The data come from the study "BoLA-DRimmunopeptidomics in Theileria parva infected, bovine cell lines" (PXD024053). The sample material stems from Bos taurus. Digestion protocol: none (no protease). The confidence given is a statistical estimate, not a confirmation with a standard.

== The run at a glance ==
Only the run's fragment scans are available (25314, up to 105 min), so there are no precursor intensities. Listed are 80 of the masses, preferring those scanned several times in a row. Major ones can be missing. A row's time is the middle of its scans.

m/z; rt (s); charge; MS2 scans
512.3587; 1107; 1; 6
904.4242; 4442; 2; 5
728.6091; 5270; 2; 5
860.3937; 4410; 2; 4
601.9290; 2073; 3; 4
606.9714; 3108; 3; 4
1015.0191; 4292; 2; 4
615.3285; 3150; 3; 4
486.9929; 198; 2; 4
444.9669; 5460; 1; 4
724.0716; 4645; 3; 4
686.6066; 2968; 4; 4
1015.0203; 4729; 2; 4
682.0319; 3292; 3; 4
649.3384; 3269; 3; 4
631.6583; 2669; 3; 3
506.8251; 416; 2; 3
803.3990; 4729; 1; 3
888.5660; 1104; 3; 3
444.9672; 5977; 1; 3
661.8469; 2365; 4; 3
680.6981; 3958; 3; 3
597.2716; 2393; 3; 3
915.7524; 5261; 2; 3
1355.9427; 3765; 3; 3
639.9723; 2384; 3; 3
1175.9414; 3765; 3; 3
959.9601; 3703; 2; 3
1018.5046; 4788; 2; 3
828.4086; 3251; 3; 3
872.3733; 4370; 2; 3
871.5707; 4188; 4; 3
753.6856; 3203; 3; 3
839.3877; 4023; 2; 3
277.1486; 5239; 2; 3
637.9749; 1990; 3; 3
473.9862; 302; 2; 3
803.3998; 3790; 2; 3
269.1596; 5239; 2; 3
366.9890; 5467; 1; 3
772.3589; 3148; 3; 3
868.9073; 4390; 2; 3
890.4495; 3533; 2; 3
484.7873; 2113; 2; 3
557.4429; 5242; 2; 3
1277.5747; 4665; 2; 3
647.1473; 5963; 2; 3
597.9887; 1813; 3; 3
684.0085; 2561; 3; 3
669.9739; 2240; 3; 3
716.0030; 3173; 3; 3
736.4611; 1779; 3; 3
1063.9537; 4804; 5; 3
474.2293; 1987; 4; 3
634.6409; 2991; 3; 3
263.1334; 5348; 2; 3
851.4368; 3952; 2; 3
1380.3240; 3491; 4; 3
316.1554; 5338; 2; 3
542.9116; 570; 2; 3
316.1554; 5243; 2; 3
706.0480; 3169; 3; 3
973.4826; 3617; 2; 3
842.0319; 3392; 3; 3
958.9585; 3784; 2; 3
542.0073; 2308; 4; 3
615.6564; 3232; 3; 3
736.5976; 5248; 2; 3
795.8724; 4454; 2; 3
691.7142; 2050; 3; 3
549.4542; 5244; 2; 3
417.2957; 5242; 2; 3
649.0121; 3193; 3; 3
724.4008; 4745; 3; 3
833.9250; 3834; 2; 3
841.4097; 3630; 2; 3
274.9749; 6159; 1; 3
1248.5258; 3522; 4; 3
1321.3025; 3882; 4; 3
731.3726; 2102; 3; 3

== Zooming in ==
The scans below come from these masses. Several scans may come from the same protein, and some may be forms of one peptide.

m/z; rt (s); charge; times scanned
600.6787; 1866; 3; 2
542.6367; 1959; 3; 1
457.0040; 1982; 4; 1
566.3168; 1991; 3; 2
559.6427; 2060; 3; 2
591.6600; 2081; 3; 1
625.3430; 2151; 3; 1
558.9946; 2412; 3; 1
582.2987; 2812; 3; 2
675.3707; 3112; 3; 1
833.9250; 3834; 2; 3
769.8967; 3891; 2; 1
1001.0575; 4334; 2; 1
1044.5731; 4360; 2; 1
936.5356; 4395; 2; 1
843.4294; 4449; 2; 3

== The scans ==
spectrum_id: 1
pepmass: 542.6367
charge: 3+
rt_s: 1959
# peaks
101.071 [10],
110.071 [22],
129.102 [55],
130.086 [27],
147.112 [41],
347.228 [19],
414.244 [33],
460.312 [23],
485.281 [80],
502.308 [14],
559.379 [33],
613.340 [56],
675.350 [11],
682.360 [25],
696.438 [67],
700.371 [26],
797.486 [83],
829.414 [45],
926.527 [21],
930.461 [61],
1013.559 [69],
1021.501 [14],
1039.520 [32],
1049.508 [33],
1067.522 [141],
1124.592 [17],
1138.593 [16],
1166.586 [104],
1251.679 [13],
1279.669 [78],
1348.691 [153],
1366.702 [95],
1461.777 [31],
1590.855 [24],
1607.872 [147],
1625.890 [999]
Peptide candidates:
1) RGSIAQSETHVLSIK | 0.99
Protein: Pregnancy zone protein (LOC506828, F1MJK3)
Ions assigned: 101.07 [immonium Q], 110.07 [immonium H], 129.10 [y1-H2O], 130.09 [y1-NH3], 147.11 [y1], 347.23 [y3], 414.24 [b4], 460.31 [y4], 485.28 [b5], 559.38 [y5], 613.34 [b6], 682.36 [b7-H2O], 696.44 [y6], 700.37 [b7], 797.49 [y7], 829.41 [b8], 926.53 [y8], 930.46 [b9], 1013.56 [y9], 1039.52 [a10], 1049.51 [b10-H2O], 1067.52 [b10], 1124.59 [y10-NH3], 1138.59 [a11], 1166.59 [b11], 1251.68 [a12], 1279.67 [b12], 1348.69 [b13-H2O], 1366.70 [b13], 1461.78 [b14-H2O], 1625.89 [parent]

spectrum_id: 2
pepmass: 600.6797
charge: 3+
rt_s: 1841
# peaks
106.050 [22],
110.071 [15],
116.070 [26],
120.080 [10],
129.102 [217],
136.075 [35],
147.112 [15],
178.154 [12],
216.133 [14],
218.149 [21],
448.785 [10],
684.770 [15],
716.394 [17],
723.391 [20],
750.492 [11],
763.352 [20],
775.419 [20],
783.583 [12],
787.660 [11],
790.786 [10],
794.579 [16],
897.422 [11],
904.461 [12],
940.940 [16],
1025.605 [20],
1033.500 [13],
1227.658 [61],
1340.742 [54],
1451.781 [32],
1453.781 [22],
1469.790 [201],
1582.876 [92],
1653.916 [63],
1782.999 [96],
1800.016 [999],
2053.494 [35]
Peptide candidates:
1) RLKKLQEESDLELAK | 0.99
Protein: Eukaryotic translation initiation factor 3 subunit J (EIF3J, Q0VCU8)
Ions assigned: 129.10 [y1-H2O], 147.11 [y1], 218.15 [y2], 448.79 [b7(2+)], 750.49 [b6-NH3], 775.42 [y7], 904.46 [y8], 1025.61 [b8], 1033.50 [y9], 1227.66 [b10], 1340.74 [b11], 1451.78 [b12-H2O], 1469.79 [b12], 1582.88 [b13], 1653.92 [b14], 1800.02 [parent]

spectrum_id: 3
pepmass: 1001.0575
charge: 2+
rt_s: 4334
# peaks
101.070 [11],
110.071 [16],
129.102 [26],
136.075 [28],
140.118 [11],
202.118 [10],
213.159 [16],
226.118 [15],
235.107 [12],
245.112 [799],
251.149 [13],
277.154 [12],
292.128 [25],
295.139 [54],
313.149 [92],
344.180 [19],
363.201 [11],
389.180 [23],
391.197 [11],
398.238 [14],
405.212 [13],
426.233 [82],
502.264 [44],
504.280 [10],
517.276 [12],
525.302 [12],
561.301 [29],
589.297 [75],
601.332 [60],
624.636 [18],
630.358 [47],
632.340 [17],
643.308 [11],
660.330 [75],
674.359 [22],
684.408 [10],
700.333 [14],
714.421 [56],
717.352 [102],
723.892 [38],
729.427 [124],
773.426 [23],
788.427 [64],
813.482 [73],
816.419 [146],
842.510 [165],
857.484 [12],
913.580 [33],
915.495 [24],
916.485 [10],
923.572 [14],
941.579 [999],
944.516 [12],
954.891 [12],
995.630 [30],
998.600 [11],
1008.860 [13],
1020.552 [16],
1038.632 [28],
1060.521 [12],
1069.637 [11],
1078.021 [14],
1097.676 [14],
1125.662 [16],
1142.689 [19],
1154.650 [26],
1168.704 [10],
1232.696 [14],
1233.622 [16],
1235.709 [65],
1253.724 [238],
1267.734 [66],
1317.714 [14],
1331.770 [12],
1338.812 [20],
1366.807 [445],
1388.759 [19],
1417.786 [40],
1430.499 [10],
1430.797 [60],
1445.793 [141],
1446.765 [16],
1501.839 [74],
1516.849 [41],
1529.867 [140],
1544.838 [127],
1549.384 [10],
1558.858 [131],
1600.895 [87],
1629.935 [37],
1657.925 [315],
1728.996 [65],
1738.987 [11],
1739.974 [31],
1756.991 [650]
Peptide candidates:
1) KPQYLVLVPSQLYAGVPE | 0.99
Protein: Pregnancy zone protein (LOC506828, F1MJK3)
Ions assigned: 101.07 [immonium Q], 136.08 [immonium Y], 213.16 [internal LV], 226.12 [internal PQ], 235.11 [internal YA], 245.11 [y2], 277.15 [internal YL], 292.13 [internal QY], 295.14 [internal PSQ-H2O], 313.15 [internal PSQ], 344.18 [y3], 389.18 [internal PQY], 391.20 [internal YAGV], 405.21 [internal QYL], 426.23 [internal PSQL], 502.26 [internal PQYL], 504.28 [internal QYLV], 517.28 [b4], 589.30 [internal PSQLY], 601.33 [internal PQYLV], 630.36 [b5], 660.33 [internal PSQLYA], 714.42 [internal PQYLVL], 729.43 [b6], 842.51 [b7], 913.58 [a8], 923.57 [b8-H2O], 941.58 [b8], 1038.63 [b9], 1060.52 [y10], 1125.66 [b10], 1235.71 [b11-H2O], 1253.72 [b11], 1338.81 [a12], 1366.81 [b12], 1529.87 [b13], 1600.90 [b14], 1629.94 [a15], 1657.93 [b15], 1729.00 [a16], 1738.99 [b16-H2O], 1739.97 [b16-NH3], 1756.99 [b16]

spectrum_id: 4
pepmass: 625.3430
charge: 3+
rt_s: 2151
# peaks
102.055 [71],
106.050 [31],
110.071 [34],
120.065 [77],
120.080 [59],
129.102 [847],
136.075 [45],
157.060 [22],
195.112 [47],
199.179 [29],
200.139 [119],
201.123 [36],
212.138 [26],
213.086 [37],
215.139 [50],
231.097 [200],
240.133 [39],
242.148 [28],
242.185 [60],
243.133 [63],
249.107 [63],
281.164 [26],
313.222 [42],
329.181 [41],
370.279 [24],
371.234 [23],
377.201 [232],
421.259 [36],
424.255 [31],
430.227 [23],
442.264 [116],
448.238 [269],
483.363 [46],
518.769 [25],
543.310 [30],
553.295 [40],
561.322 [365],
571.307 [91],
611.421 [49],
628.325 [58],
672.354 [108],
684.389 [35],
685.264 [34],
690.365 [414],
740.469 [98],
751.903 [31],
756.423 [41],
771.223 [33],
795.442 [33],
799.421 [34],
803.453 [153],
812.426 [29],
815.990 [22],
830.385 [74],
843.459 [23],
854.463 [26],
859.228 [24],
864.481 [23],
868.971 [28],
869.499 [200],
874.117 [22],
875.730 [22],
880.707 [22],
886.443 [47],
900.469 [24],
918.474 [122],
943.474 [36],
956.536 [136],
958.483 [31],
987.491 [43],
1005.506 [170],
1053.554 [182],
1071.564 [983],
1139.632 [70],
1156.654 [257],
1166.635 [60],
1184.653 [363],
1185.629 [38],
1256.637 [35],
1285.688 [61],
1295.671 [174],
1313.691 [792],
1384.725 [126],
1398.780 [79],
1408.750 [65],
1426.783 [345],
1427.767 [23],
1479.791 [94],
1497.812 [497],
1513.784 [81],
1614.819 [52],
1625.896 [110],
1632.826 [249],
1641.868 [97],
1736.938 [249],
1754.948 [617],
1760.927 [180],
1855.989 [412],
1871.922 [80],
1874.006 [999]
Peptide candidates:
1) LKKLQEESDLELAKET | 0.99
Protein: Eukaryotic translation initiation factor 3 subunit J (EIF3J, Q0VCU8)
Ions assigned: 102.06 [y1-H2O], 120.07 [y1], 200.14 [internal AK], 215.14 [internal LE-CO], 231.10 [y2-H2O], 242.15 [internal LQ], 242.19 [b2], 243.13 [internal LE], 249.11 [y2], 281.16 [y5(2+)], 313.22 [internal LAK], 329.18 [internal AKE], 370.28 [b3], 377.20 [y3], 430.23 [y4-H2O], 442.26 [internal ELAK], 448.24 [y4], 483.36 [b4], 543.31 [y5-H2O], 561.32 [y5], 611.42 [b5], 672.35 [y6-H2O], 690.37 [y6], 740.47 [b6], 803.45 [y7], 868.97 [b15-H2O(2+)], 869.50 [b7], 900.47 [y8-H2O], 918.47 [y8], 956.54 [b8], 987.49 [y9-H2O], 1005.51 [y9], 1053.55 [b9-H2O], 1071.56 [b9], 1156.65 [a10], 1166.64 [b10-H2O], 1184.65 [b10], 1285.69 [a11], 1295.67 [b11-H2O], 1313.69 [b11], 1398.78 [a12], 1408.75 [b12-H2O], 1426.78 [b12], 1479.79 [b13-H2O], 1497.81 [b13], 1614.82 [y14-H2O], 1625.90 [b14], 1632.83 [y14], 1736.94 [b15-H2O], 1754.95 [b15], 1760.93 [y15], 1874.01 [parent]

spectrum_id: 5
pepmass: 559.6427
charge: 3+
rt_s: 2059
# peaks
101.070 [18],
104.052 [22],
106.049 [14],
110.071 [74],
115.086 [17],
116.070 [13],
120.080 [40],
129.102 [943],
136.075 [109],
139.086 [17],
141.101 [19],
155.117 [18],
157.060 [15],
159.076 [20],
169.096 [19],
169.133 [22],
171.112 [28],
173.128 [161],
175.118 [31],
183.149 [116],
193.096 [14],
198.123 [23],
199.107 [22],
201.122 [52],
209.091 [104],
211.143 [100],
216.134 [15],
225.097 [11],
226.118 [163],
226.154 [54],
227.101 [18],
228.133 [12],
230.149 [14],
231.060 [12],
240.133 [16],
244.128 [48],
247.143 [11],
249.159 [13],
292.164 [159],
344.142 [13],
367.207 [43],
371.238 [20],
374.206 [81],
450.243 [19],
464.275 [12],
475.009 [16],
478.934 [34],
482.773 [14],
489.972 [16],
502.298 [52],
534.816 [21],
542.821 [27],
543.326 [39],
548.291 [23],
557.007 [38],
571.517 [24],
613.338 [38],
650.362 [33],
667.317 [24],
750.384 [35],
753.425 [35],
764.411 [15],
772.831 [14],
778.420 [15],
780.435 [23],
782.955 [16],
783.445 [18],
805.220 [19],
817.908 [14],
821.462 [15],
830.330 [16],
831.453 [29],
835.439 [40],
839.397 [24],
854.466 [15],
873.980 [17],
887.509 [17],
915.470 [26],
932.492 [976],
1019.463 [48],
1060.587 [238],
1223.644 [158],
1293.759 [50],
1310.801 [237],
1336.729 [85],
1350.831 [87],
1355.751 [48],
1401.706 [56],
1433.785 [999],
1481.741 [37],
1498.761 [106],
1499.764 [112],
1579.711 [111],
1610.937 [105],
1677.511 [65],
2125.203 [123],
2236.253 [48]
Peptide candidates:
1) DKPIYKPGQTVQFR | 0.98
Protein: Pregnancy zone protein (LOC506828, F1MJK3)
Ions assigned: 101.07 [immonium Q], 120.08 [immonium F], 136.08 [immonium Y], 173.13 [internal TV-CO], 175.12 [y1], 183.15 [internal PI-CO], 201.12 [internal TV], 211.14 [internal PI], 216.13 [a2], 226.12 [b2-H2O], 226.15 [internal KP], 227.10 [b2-NH3], 228.13 [internal VQ], 244.13 [b2], 292.16 [internal YK], 374.21 [internal PIY], 450.24 [y3], 502.30 [internal KPIY], 650.36 [y5], 778.42 [y6], 835.44 [y7], 915.47 [y8-NH3], 932.49 [y8], 1060.59 [y9], 1223.64 [y10], 1336.73 [y11], 1433.79 [y12]

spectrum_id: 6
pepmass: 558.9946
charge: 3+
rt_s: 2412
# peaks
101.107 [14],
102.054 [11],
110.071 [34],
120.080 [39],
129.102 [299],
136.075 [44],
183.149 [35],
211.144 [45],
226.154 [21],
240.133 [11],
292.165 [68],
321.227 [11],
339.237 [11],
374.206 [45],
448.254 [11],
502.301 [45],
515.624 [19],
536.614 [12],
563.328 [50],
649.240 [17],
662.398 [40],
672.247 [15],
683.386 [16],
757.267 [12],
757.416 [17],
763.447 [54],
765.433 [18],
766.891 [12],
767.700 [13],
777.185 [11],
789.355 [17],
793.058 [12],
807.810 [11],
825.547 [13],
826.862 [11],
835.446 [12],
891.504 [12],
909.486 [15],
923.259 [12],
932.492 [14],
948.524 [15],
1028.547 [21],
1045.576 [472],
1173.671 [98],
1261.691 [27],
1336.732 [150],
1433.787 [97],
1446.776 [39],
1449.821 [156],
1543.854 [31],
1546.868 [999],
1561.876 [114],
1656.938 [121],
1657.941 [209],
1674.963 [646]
Peptide candidates:
1) KPIYKPGQTVQFRI | 0.99
Protein: Pregnancy zone protein (LOC506828, F1MJK3)
Ions assigned: 101.11 [a1], 120.08 [immonium F], 136.08 [immonium Y], 183.15 [internal PI-CO], 211.14 [internal PI], 226.15 [b2], 292.17 [internal YK], 321.23 [b3-H2O], 339.24 [b3], 374.21 [internal PIY], 448.25 [b8-NH3(2+)], 502.30 [b4], 563.33 [y4], 662.40 [y5], 763.45 [y6], 765.43 [y13-NH3(2+)], 891.50 [y7], 948.52 [y8], 1028.55 [y9-NH3], 1045.58 [y9], 1173.67 [y10], 1336.73 [y11], 1449.82 [y12], 1546.87 [y13], 1674.96 [parent]

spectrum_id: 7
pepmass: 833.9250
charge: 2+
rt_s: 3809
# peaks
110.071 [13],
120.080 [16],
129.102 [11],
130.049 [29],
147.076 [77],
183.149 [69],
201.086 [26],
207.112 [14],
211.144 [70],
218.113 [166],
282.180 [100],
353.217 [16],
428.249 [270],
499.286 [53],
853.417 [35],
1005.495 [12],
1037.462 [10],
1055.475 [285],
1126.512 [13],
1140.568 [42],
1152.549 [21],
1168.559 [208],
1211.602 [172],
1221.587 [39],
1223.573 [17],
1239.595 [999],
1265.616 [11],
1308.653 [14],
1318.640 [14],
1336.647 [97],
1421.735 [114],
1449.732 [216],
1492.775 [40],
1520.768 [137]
Peptide candidates:
1) SFSFRVESDIAPIAQ | 0.98
Protein: Pregnancy zone protein (LOC506828, F1MJK3)
Ions assigned: 120.08 [immonium F], 130.05 [y1-NH3], 147.08 [y1], 183.15 [internal PI-CO], 201.09 [y2-NH3], 207.11 [a2], 211.14 [internal PI], 218.11 [y2], 282.18 [internal IAP], 353.22 [internal APIA], 428.25 [y4], 499.29 [y5], 853.42 [b7], 1037.46 [b9-H2O], 1055.48 [b9], 1140.57 [a10], 1168.56 [b10], 1211.60 [a11], 1221.59 [b11-H2O], 1239.60 [b11], 1308.65 [a12], 1318.64 [b12-H2O], 1336.65 [b12], 1421.74 [a13], 1449.73 [b13], 1492.78 [a14], 1520.77 [b14]

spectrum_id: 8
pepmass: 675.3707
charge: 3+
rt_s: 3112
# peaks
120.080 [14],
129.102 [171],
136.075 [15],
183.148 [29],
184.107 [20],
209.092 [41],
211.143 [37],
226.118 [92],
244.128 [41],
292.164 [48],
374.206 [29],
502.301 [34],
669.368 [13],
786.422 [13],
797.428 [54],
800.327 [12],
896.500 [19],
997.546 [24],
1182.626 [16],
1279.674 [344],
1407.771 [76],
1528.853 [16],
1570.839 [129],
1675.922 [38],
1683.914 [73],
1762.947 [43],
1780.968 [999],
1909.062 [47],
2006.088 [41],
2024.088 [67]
Relative to scan 5, this peptide measures about 347.18 Da heavier. Recurring here: scan 5's b2. Shifted by that mass: scan 5's y3 to 797.43 (y6 here), y5 to 997.55 (y8 here), y7 to 1182.63 (y10 here), y8 to 1279.67 (y11 here), y9 to 1407.77 (y12 here).
Peptide candidates:
1) DKPIYKPGQTVQFRIFS | 0.99
Protein: Pregnancy zone protein (LOC506828, F1MJK3)
Ions assigned: 120.08 [immonium F], 136.08 [immonium Y], 183.15 [internal PI-CO], 211.14 [internal PI], 226.12 [b2-H2O], 244.13 [b2], 292.16 [internal YK], 374.21 [internal PIY], 502.30 [internal KPIY], 669.37 [y5], 797.43 [y6], 896.50 [y7], 997.55 [y8], 1182.63 [y10], 1279.67 [y11], 1407.77 [y12], 1570.84 [y13], 1683.91 [y14], 1762.95 [y15-H2O], 1780.97 [y15], 1909.06 [y16], 2024.09 [parent]

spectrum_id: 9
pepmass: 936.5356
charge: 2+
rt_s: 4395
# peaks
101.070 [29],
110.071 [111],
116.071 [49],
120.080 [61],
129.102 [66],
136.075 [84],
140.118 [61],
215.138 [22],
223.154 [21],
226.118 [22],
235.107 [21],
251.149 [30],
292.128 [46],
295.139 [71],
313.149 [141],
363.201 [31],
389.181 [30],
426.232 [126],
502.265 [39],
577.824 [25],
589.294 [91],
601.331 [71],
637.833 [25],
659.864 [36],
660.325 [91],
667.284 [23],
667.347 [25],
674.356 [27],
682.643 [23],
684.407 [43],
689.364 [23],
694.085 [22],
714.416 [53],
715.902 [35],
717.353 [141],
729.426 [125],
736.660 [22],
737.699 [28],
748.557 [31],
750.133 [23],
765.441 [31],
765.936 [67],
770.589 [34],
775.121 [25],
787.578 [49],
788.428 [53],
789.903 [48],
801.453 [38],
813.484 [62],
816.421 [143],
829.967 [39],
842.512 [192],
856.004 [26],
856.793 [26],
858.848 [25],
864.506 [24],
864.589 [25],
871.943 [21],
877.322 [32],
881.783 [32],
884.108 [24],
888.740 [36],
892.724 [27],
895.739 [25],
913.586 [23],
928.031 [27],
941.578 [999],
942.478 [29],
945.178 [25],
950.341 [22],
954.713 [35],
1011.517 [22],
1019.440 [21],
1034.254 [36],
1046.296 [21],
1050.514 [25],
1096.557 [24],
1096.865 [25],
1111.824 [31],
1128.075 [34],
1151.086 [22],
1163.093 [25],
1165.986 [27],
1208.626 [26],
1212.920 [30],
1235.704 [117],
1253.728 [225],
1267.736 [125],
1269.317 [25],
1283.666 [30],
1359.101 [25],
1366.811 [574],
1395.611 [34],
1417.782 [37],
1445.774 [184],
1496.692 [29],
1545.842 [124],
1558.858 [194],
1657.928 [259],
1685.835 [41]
Compared with scan 3, this peptide measures about 129.04 Da lighter. Shared peaks include that scan's b6, b7, b8, b11, b12 and b15. Moved by the same mass: that scan's y2 to 116.07 (y1 here), y3 to 215.14 (y2 here).
Peptide candidates:
1) KPQYLVLVPSQLYAGVP | 0.99
Protein: Pregnancy zone protein (LOC506828, F1MJK3)
Ions assigned: 101.07 [immonium Q], 116.07 [y1], 136.08 [immonium Y], 215.14 [y2], 226.12 [internal PQ], 235.11 [internal YA], 292.13 [internal QY], 295.14 [internal PSQ-H2O], 313.15 [internal PSQ], 389.18 [internal PQY], 426.23 [internal PSQL], 502.27 [internal PQYL], 589.29 [internal PSQLY], 601.33 [internal PQYLV], 714.42 [internal PQYLVL], 729.43 [b6], 765.44 [b13(2+)], 816.42 [y8-H2O], 842.51 [b7], 913.59 [a8], 928.03 [parent-NH3(2+)], 941.58 [b8], 1235.70 [b11-H2O], 1253.73 [b11], 1366.81 [b12], 1657.93 [b15]

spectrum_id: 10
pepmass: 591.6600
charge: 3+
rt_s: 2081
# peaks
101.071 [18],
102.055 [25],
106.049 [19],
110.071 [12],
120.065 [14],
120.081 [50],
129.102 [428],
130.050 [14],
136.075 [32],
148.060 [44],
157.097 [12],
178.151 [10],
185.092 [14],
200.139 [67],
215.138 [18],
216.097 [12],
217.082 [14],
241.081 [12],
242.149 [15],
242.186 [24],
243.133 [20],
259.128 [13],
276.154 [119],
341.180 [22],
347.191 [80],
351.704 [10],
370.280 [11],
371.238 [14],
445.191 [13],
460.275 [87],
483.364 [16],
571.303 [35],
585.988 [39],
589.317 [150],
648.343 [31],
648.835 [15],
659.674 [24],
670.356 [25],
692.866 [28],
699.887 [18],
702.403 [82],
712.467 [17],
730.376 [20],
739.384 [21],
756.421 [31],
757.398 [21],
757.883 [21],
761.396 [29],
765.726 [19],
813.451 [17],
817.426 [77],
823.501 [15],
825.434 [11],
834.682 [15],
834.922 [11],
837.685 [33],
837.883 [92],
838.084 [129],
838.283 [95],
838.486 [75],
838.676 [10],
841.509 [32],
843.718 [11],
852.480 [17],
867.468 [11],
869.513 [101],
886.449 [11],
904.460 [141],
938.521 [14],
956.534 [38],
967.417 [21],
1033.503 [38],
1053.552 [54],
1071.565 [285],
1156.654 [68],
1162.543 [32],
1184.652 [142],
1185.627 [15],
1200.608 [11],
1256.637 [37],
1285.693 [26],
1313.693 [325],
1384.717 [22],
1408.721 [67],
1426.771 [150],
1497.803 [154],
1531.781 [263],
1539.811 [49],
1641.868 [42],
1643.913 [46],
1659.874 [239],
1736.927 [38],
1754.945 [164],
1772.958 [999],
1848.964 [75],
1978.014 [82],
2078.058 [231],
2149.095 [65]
Compared with scan 4, this peptide measures about 101.05 Da lighter. Recurring here: scan 4's b4, b7, b8, b9, b10, b11, b12 and b13. Shifted by that mass: scan 4's y2 to 148.06 (y1 here), y3 to 276.15 (y2 here), y4 to 347.19 (y3 here), y5 to 460.28 (y4 here), y6 to 589.32 (y5 here).
Peptide candidates:
1) LKKLQEESDLELAKE | 0.99
Protein: Eukaryotic translation initiation factor 3 subunit J (EIF3J, Q0VCU8)
Ions assigned: 101.07 [immonium Q], 102.06 [immonium E], 130.05 [y1-H2O], 148.06 [y1], 200.14 [internal AK], 215.14 [internal LE-CO], 217.08 [internal ES], 242.15 [internal LQ], 242.19 [b2], 243.13 [internal LE], 259.13 [y2-NH3], 276.15 [y2], 347.19 [y3], 351.70 [y6(2+)], 370.28 [b3], 445.19 [internal ESDL], 460.28 [y4], 483.36 [b4], 571.30 [y5-H2O], 585.99 [parent-NH3(3+)], 589.32 [y5], 648.34 [b11-H2O(2+)], 648.84 [b11-NH3(2+)], 702.40 [y6], 757.88 [y13-NH3(2+)], 813.45 [b14(2+)], 817.43 [y7], 841.51 [a7], 852.48 [b7-NH3], 869.51 [b7], 886.45 [y8-H2O], 904.46 [y8], 938.52 [b8-H2O], 956.53 [b8], 1033.50 [y9], 1053.55 [b9-H2O], 1071.57 [b9], 1156.65 [a10], 1162.54 [y10], 1184.65 [b10], 1285.69 [a11], 1313.69 [b11], 1426.77 [b12], 1497.80 [b13], 1531.78 [y13], 1641.87 [y14-H2O], 1659.87 [y14], 1772.96 [parent]

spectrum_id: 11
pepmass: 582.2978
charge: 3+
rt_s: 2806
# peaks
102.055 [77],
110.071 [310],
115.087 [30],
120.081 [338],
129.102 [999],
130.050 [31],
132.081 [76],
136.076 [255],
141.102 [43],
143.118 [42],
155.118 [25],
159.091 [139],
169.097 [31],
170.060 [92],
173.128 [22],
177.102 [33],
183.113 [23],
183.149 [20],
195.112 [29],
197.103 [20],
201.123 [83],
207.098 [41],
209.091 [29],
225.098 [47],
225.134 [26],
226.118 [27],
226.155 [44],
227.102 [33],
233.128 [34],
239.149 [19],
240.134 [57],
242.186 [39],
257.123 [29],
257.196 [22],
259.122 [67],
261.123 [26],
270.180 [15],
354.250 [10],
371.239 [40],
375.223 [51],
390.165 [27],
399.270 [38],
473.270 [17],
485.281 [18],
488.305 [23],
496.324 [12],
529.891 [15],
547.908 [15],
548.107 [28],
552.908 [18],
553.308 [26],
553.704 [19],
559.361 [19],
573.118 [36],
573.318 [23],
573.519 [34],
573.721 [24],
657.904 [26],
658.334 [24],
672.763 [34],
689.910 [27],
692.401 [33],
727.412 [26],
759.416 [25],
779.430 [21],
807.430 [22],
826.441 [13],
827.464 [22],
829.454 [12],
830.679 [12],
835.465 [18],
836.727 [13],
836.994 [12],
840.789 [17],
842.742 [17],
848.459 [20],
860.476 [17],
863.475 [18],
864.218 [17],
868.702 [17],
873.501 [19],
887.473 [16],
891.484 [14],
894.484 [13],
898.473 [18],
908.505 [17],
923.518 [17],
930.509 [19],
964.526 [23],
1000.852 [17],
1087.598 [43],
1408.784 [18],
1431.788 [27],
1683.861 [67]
Peptide candidates: unassigned

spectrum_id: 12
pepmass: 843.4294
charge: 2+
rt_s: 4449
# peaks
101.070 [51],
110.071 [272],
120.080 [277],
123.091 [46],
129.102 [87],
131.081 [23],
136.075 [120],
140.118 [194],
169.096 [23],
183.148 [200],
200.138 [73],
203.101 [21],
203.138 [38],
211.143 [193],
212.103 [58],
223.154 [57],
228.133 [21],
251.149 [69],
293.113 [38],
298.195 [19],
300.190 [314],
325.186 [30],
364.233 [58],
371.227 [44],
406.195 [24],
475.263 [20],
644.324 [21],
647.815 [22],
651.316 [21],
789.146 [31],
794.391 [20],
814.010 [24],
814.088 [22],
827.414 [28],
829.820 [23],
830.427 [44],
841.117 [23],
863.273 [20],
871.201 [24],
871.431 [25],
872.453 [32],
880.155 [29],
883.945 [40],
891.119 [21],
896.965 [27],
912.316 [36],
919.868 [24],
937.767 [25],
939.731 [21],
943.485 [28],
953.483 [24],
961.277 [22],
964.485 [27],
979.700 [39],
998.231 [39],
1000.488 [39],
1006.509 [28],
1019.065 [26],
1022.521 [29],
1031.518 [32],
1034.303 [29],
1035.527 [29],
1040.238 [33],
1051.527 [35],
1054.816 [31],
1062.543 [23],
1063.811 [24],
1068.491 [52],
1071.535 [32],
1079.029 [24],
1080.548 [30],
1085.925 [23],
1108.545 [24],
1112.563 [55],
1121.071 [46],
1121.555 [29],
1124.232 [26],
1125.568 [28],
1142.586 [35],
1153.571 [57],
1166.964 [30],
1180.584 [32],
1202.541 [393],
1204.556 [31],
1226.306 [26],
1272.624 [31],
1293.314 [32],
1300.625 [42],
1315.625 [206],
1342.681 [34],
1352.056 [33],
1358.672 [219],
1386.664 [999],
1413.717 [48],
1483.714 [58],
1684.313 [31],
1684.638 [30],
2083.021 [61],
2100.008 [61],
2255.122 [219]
Peptide candidates:
1) FSFSFRVESDIAPIA | 0.90
Protein: Pregnancy zone protein (LOC506828, F1MJK3)
Ions assigned: 120.08 [immonium F], 203.14 [y2], 300.19 [y3], 371.23 [y4], 644.32 [y12-NH3(2+)], 1000.49 [b8], 1202.54 [b10], 1315.63 [b11], 1358.67 [a12], 1386.66 [b12], 1483.71 [b13]

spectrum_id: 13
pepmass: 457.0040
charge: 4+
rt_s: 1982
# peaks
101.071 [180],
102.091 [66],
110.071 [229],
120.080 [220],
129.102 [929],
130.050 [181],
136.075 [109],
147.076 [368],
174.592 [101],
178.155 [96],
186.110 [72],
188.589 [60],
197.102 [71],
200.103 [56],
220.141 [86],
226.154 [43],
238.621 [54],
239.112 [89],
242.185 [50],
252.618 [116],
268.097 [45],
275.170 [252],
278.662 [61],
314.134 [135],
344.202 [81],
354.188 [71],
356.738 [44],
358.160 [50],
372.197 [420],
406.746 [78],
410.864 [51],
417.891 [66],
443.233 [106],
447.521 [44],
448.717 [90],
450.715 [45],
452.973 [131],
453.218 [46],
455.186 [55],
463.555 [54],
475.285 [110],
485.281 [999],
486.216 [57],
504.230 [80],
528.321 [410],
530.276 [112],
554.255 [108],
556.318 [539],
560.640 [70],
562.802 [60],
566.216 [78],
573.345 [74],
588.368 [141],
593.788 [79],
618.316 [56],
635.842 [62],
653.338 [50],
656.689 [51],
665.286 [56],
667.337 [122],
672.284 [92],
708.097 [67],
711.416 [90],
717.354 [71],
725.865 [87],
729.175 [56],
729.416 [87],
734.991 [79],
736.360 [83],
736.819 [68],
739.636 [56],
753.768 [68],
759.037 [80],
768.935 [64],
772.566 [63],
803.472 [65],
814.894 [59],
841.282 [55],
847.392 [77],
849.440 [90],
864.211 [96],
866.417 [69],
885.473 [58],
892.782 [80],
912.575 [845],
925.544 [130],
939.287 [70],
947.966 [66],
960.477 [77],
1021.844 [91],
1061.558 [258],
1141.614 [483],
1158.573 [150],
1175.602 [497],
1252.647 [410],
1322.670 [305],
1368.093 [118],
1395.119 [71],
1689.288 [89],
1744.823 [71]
Peptide candidates:
1) ARGSIAQSETHVLSIKQ | 0.99
Protein: Pregnancy zone protein (LOC506828, F1MJK3)
Ions assigned: 101.07 [immonium Q], 110.07 [immonium H], 130.05 [y1-NH3], 147.08 [y1], 275.17 [y2], 278.66 [b6(2+)], 344.20 [a4], 354.19 [b4-H2O], 372.20 [b4], 455.19 [internal SETH], 475.29 [y4], 485.28 [b5], 528.32 [a6], 556.32 [b6], 562.80 [y10-NH3(2+)], 588.37 [y5], 667.34 [b13-NH3(2+)], 925.54 [y8], 1141.61 [y10], 1252.65 [y11-NH3]

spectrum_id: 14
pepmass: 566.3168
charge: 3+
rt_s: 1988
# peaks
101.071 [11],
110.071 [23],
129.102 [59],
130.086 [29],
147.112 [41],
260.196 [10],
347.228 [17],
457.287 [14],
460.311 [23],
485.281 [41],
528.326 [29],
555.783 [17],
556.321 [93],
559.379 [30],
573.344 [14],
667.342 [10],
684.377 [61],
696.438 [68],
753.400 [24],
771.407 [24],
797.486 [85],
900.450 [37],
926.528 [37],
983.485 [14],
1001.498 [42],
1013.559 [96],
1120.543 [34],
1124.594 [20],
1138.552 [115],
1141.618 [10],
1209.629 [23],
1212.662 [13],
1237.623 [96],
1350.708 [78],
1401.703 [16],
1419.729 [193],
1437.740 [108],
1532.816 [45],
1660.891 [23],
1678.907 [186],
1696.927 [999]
Relative to scan 1, the neutral mass is about 71.04 Da heavier. The peaks in common include that scan's y1, y3, y4, y5, y6, y7, y8 and y9. Shifted by that mass: scan 1's b4 to 485.28 (b5 here), b5 to 556.32 (b6 here), b6 to 684.38 (b7 here), b7 to 771.41 (b8 here), b8 to 900.45 (b9 here).
Peptide candidates:
1) ARGSIAQSETHVLSIK | 0.99
Protein: Pregnancy zone protein (LOC506828, F1MJK3)
Ions assigned: 101.07 [immonium Q], 110.07 [immonium H], 129.10 [y1-H2O], 130.09 [y1-NH3], 147.11 [y1], 260.20 [y2], 347.23 [y3], 457.29 [a5], 460.31 [y4], 485.28 [b5], 528.33 [a6], 556.32 [b6], 559.38 [y5], 684.38 [b7], 696.44 [y6], 753.40 [b8-H2O], 771.41 [b8], 797.49 [y7], 900.45 [b9], 926.53 [y8], 983.49 [b10-H2O], 1001.50 [b10], 1013.56 [y9], 1120.54 [b11-H2O], 1124.59 [y10-NH3], 1138.55 [b11], 1141.62 [y10], 1209.63 [a12], 1212.66 [y11], 1237.62 [b12], 1350.71 [b13], 1419.73 [b14-H2O], 1437.74 [b14], 1532.82 [b15-H2O], 1696.93 [parent]

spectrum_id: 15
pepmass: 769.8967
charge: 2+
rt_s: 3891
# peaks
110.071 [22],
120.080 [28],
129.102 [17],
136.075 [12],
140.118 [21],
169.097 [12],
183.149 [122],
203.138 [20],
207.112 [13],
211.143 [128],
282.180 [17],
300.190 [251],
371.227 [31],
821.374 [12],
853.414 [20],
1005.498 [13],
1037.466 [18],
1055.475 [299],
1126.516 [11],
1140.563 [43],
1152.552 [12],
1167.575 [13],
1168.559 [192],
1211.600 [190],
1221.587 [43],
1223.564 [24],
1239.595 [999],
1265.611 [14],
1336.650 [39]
Against scan 7, this peptide measures about 128.06 Da lighter. Shared peaks include that scan's b7, b9, b10, b11 and b12. Moved by the same mass: that scan's y4 to 300.19 (y3 here), y5 to 371.23 (y4 here).
Peptide candidates:
1) SFSFRVESDIAPIA | 0.90
Protein: Pregnancy zone protein (LOC506828, F1MJK3)
Ions assigned: 120.08 [immonium F], 169.10 [internal AP], 183.15 [internal PI-CO], 203.14 [y2], 207.11 [a2], 211.14 [internal PI], 282.18 [y3-H2O], 300.19 [y3], 371.23 [y4], 853.41 [b7], 1037.47 [b9-H2O], 1055.48 [b9], 1140.56 [a10], 1168.56 [b10], 1211.60 [a11], 1221.59 [b11-H2O], 1239.60 [b11], 1336.65 [b12]

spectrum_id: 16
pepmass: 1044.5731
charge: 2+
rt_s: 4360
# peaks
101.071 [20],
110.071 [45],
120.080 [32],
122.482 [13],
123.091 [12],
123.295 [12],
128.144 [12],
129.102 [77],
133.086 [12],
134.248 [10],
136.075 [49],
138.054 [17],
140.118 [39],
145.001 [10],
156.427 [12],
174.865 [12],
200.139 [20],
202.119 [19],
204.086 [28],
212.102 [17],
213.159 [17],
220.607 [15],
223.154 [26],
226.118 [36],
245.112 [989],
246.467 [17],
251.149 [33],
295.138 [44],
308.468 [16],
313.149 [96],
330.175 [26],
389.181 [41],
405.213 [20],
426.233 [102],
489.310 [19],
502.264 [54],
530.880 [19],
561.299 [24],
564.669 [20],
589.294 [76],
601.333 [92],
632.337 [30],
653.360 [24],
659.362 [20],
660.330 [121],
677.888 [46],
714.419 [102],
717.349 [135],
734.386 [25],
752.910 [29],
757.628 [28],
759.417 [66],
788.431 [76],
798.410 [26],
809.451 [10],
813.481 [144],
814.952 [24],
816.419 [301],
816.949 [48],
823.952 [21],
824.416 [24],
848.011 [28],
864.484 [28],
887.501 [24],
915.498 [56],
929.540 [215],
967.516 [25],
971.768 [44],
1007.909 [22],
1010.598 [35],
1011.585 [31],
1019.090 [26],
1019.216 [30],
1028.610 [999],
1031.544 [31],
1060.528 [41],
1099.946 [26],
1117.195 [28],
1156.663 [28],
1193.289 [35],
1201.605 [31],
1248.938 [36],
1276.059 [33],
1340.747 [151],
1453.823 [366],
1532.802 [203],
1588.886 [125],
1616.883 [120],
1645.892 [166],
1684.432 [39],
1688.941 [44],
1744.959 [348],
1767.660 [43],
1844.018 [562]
Compared with scan 3, this peptide measures about 87.03 Da heavier. Shared peaks include that scan's y2 and y10. Shifted by that mass: scan 3's b7 to 929.54 (b8 here), b8 to 1028.61 (b9 here), b11 to 1340.75 (b12 here), b12 to 1453.82 (b13 here), b13 to 1616.88 (b14 here).
Peptide candidates:
1) SKPQYLVLVPSQLYAGVPE | 0.90
Protein: Pregnancy zone protein (LOC506828, F1MJK3)
Ions assigned: 101.07 [immonium Q], 136.08 [immonium Y], 213.16 [internal LV], 226.12 [internal PQ], 245.11 [y2], 295.14 [internal PSQ-H2O], 313.15 [internal PSQ], 389.18 [internal PQY], 405.21 [internal QYL], 426.23 [internal PSQL], 502.26 [internal PQYL], 589.29 [internal PSQLY], 601.33 [internal PQYLV], 660.33 [internal PSQLYA], 714.42 [internal PQYLVL], 929.54 [b8], 1010.60 [b9-H2O], 1011.59 [b9-NH3], 1028.61 [b9], 1060.53 [y10], 1340.75 [b12], 1453.82 [b13], 1616.88 [b14], 1744.96 [b16], 1844.02 [b17]

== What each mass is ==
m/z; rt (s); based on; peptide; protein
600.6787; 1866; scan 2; RLKKLQEESDLELAK; EIF3J
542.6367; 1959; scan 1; RGSIAQSETHVLSIK; Pregnancy zone protein (F1MJK3)
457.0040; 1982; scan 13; ARGSIAQSETHVLSIKQ; Pregnancy zone protein (F1MJK3)
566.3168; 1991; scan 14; ARGSIAQSETHVLSIK; Pregnancy zone protein (F1MJK3)
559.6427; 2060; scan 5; DKPIYKPGQTVQFR; Pregnancy zone protein (F1MJK3)
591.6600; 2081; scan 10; LKKLQEESDLELAKE; EIF3J
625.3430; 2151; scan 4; LKKLQEESDLELAKET; EIF3J
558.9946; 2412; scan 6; KPIYKPGQTVQFRI; Pregnancy zone protein (F1MJK3)
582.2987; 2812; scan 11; unknown; -
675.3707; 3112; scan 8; DKPIYKPGQTVQFRIFS; Pregnancy zone protein (F1MJK3)
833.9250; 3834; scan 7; SFSFRVESDIAPIAQ; Pregnancy zone protein (F1MJK3)
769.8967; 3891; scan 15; SFSFRVESDIAPIA; Pregnancy zone protein (F1MJK3)
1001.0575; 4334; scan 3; KPQYLVLVPSQLYAGVPE; Pregnancy zone protein (F1MJK3)
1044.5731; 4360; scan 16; SKPQYLVLVPSQLYAGVPE; Pregnancy zone protein (F1MJK3)
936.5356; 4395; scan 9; KPQYLVLVPSQLYAGVP; Pregnancy zone protein (F1MJK3)
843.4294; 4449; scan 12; FSFSFRVESDIAPIA; Pregnancy zone protein (F1MJK3)

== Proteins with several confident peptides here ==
- Scans 1, 3, 5, 6, 7, 8, 9, 12, 13, 14, 15 and 16: 12 peptides of Pregnancy zone protein (LOC506828, F1MJK3). These scans cover residues 26-44, 129-145, 497-513 and 520-535 of its 1491 residues.
- Scans 2, 4 and 10: 3 peptides of Eukaryotic translation initiation factor 3 subunit J (EIF3J, Q0VCU8). These scans cover residues 117-133 of its 256 residues.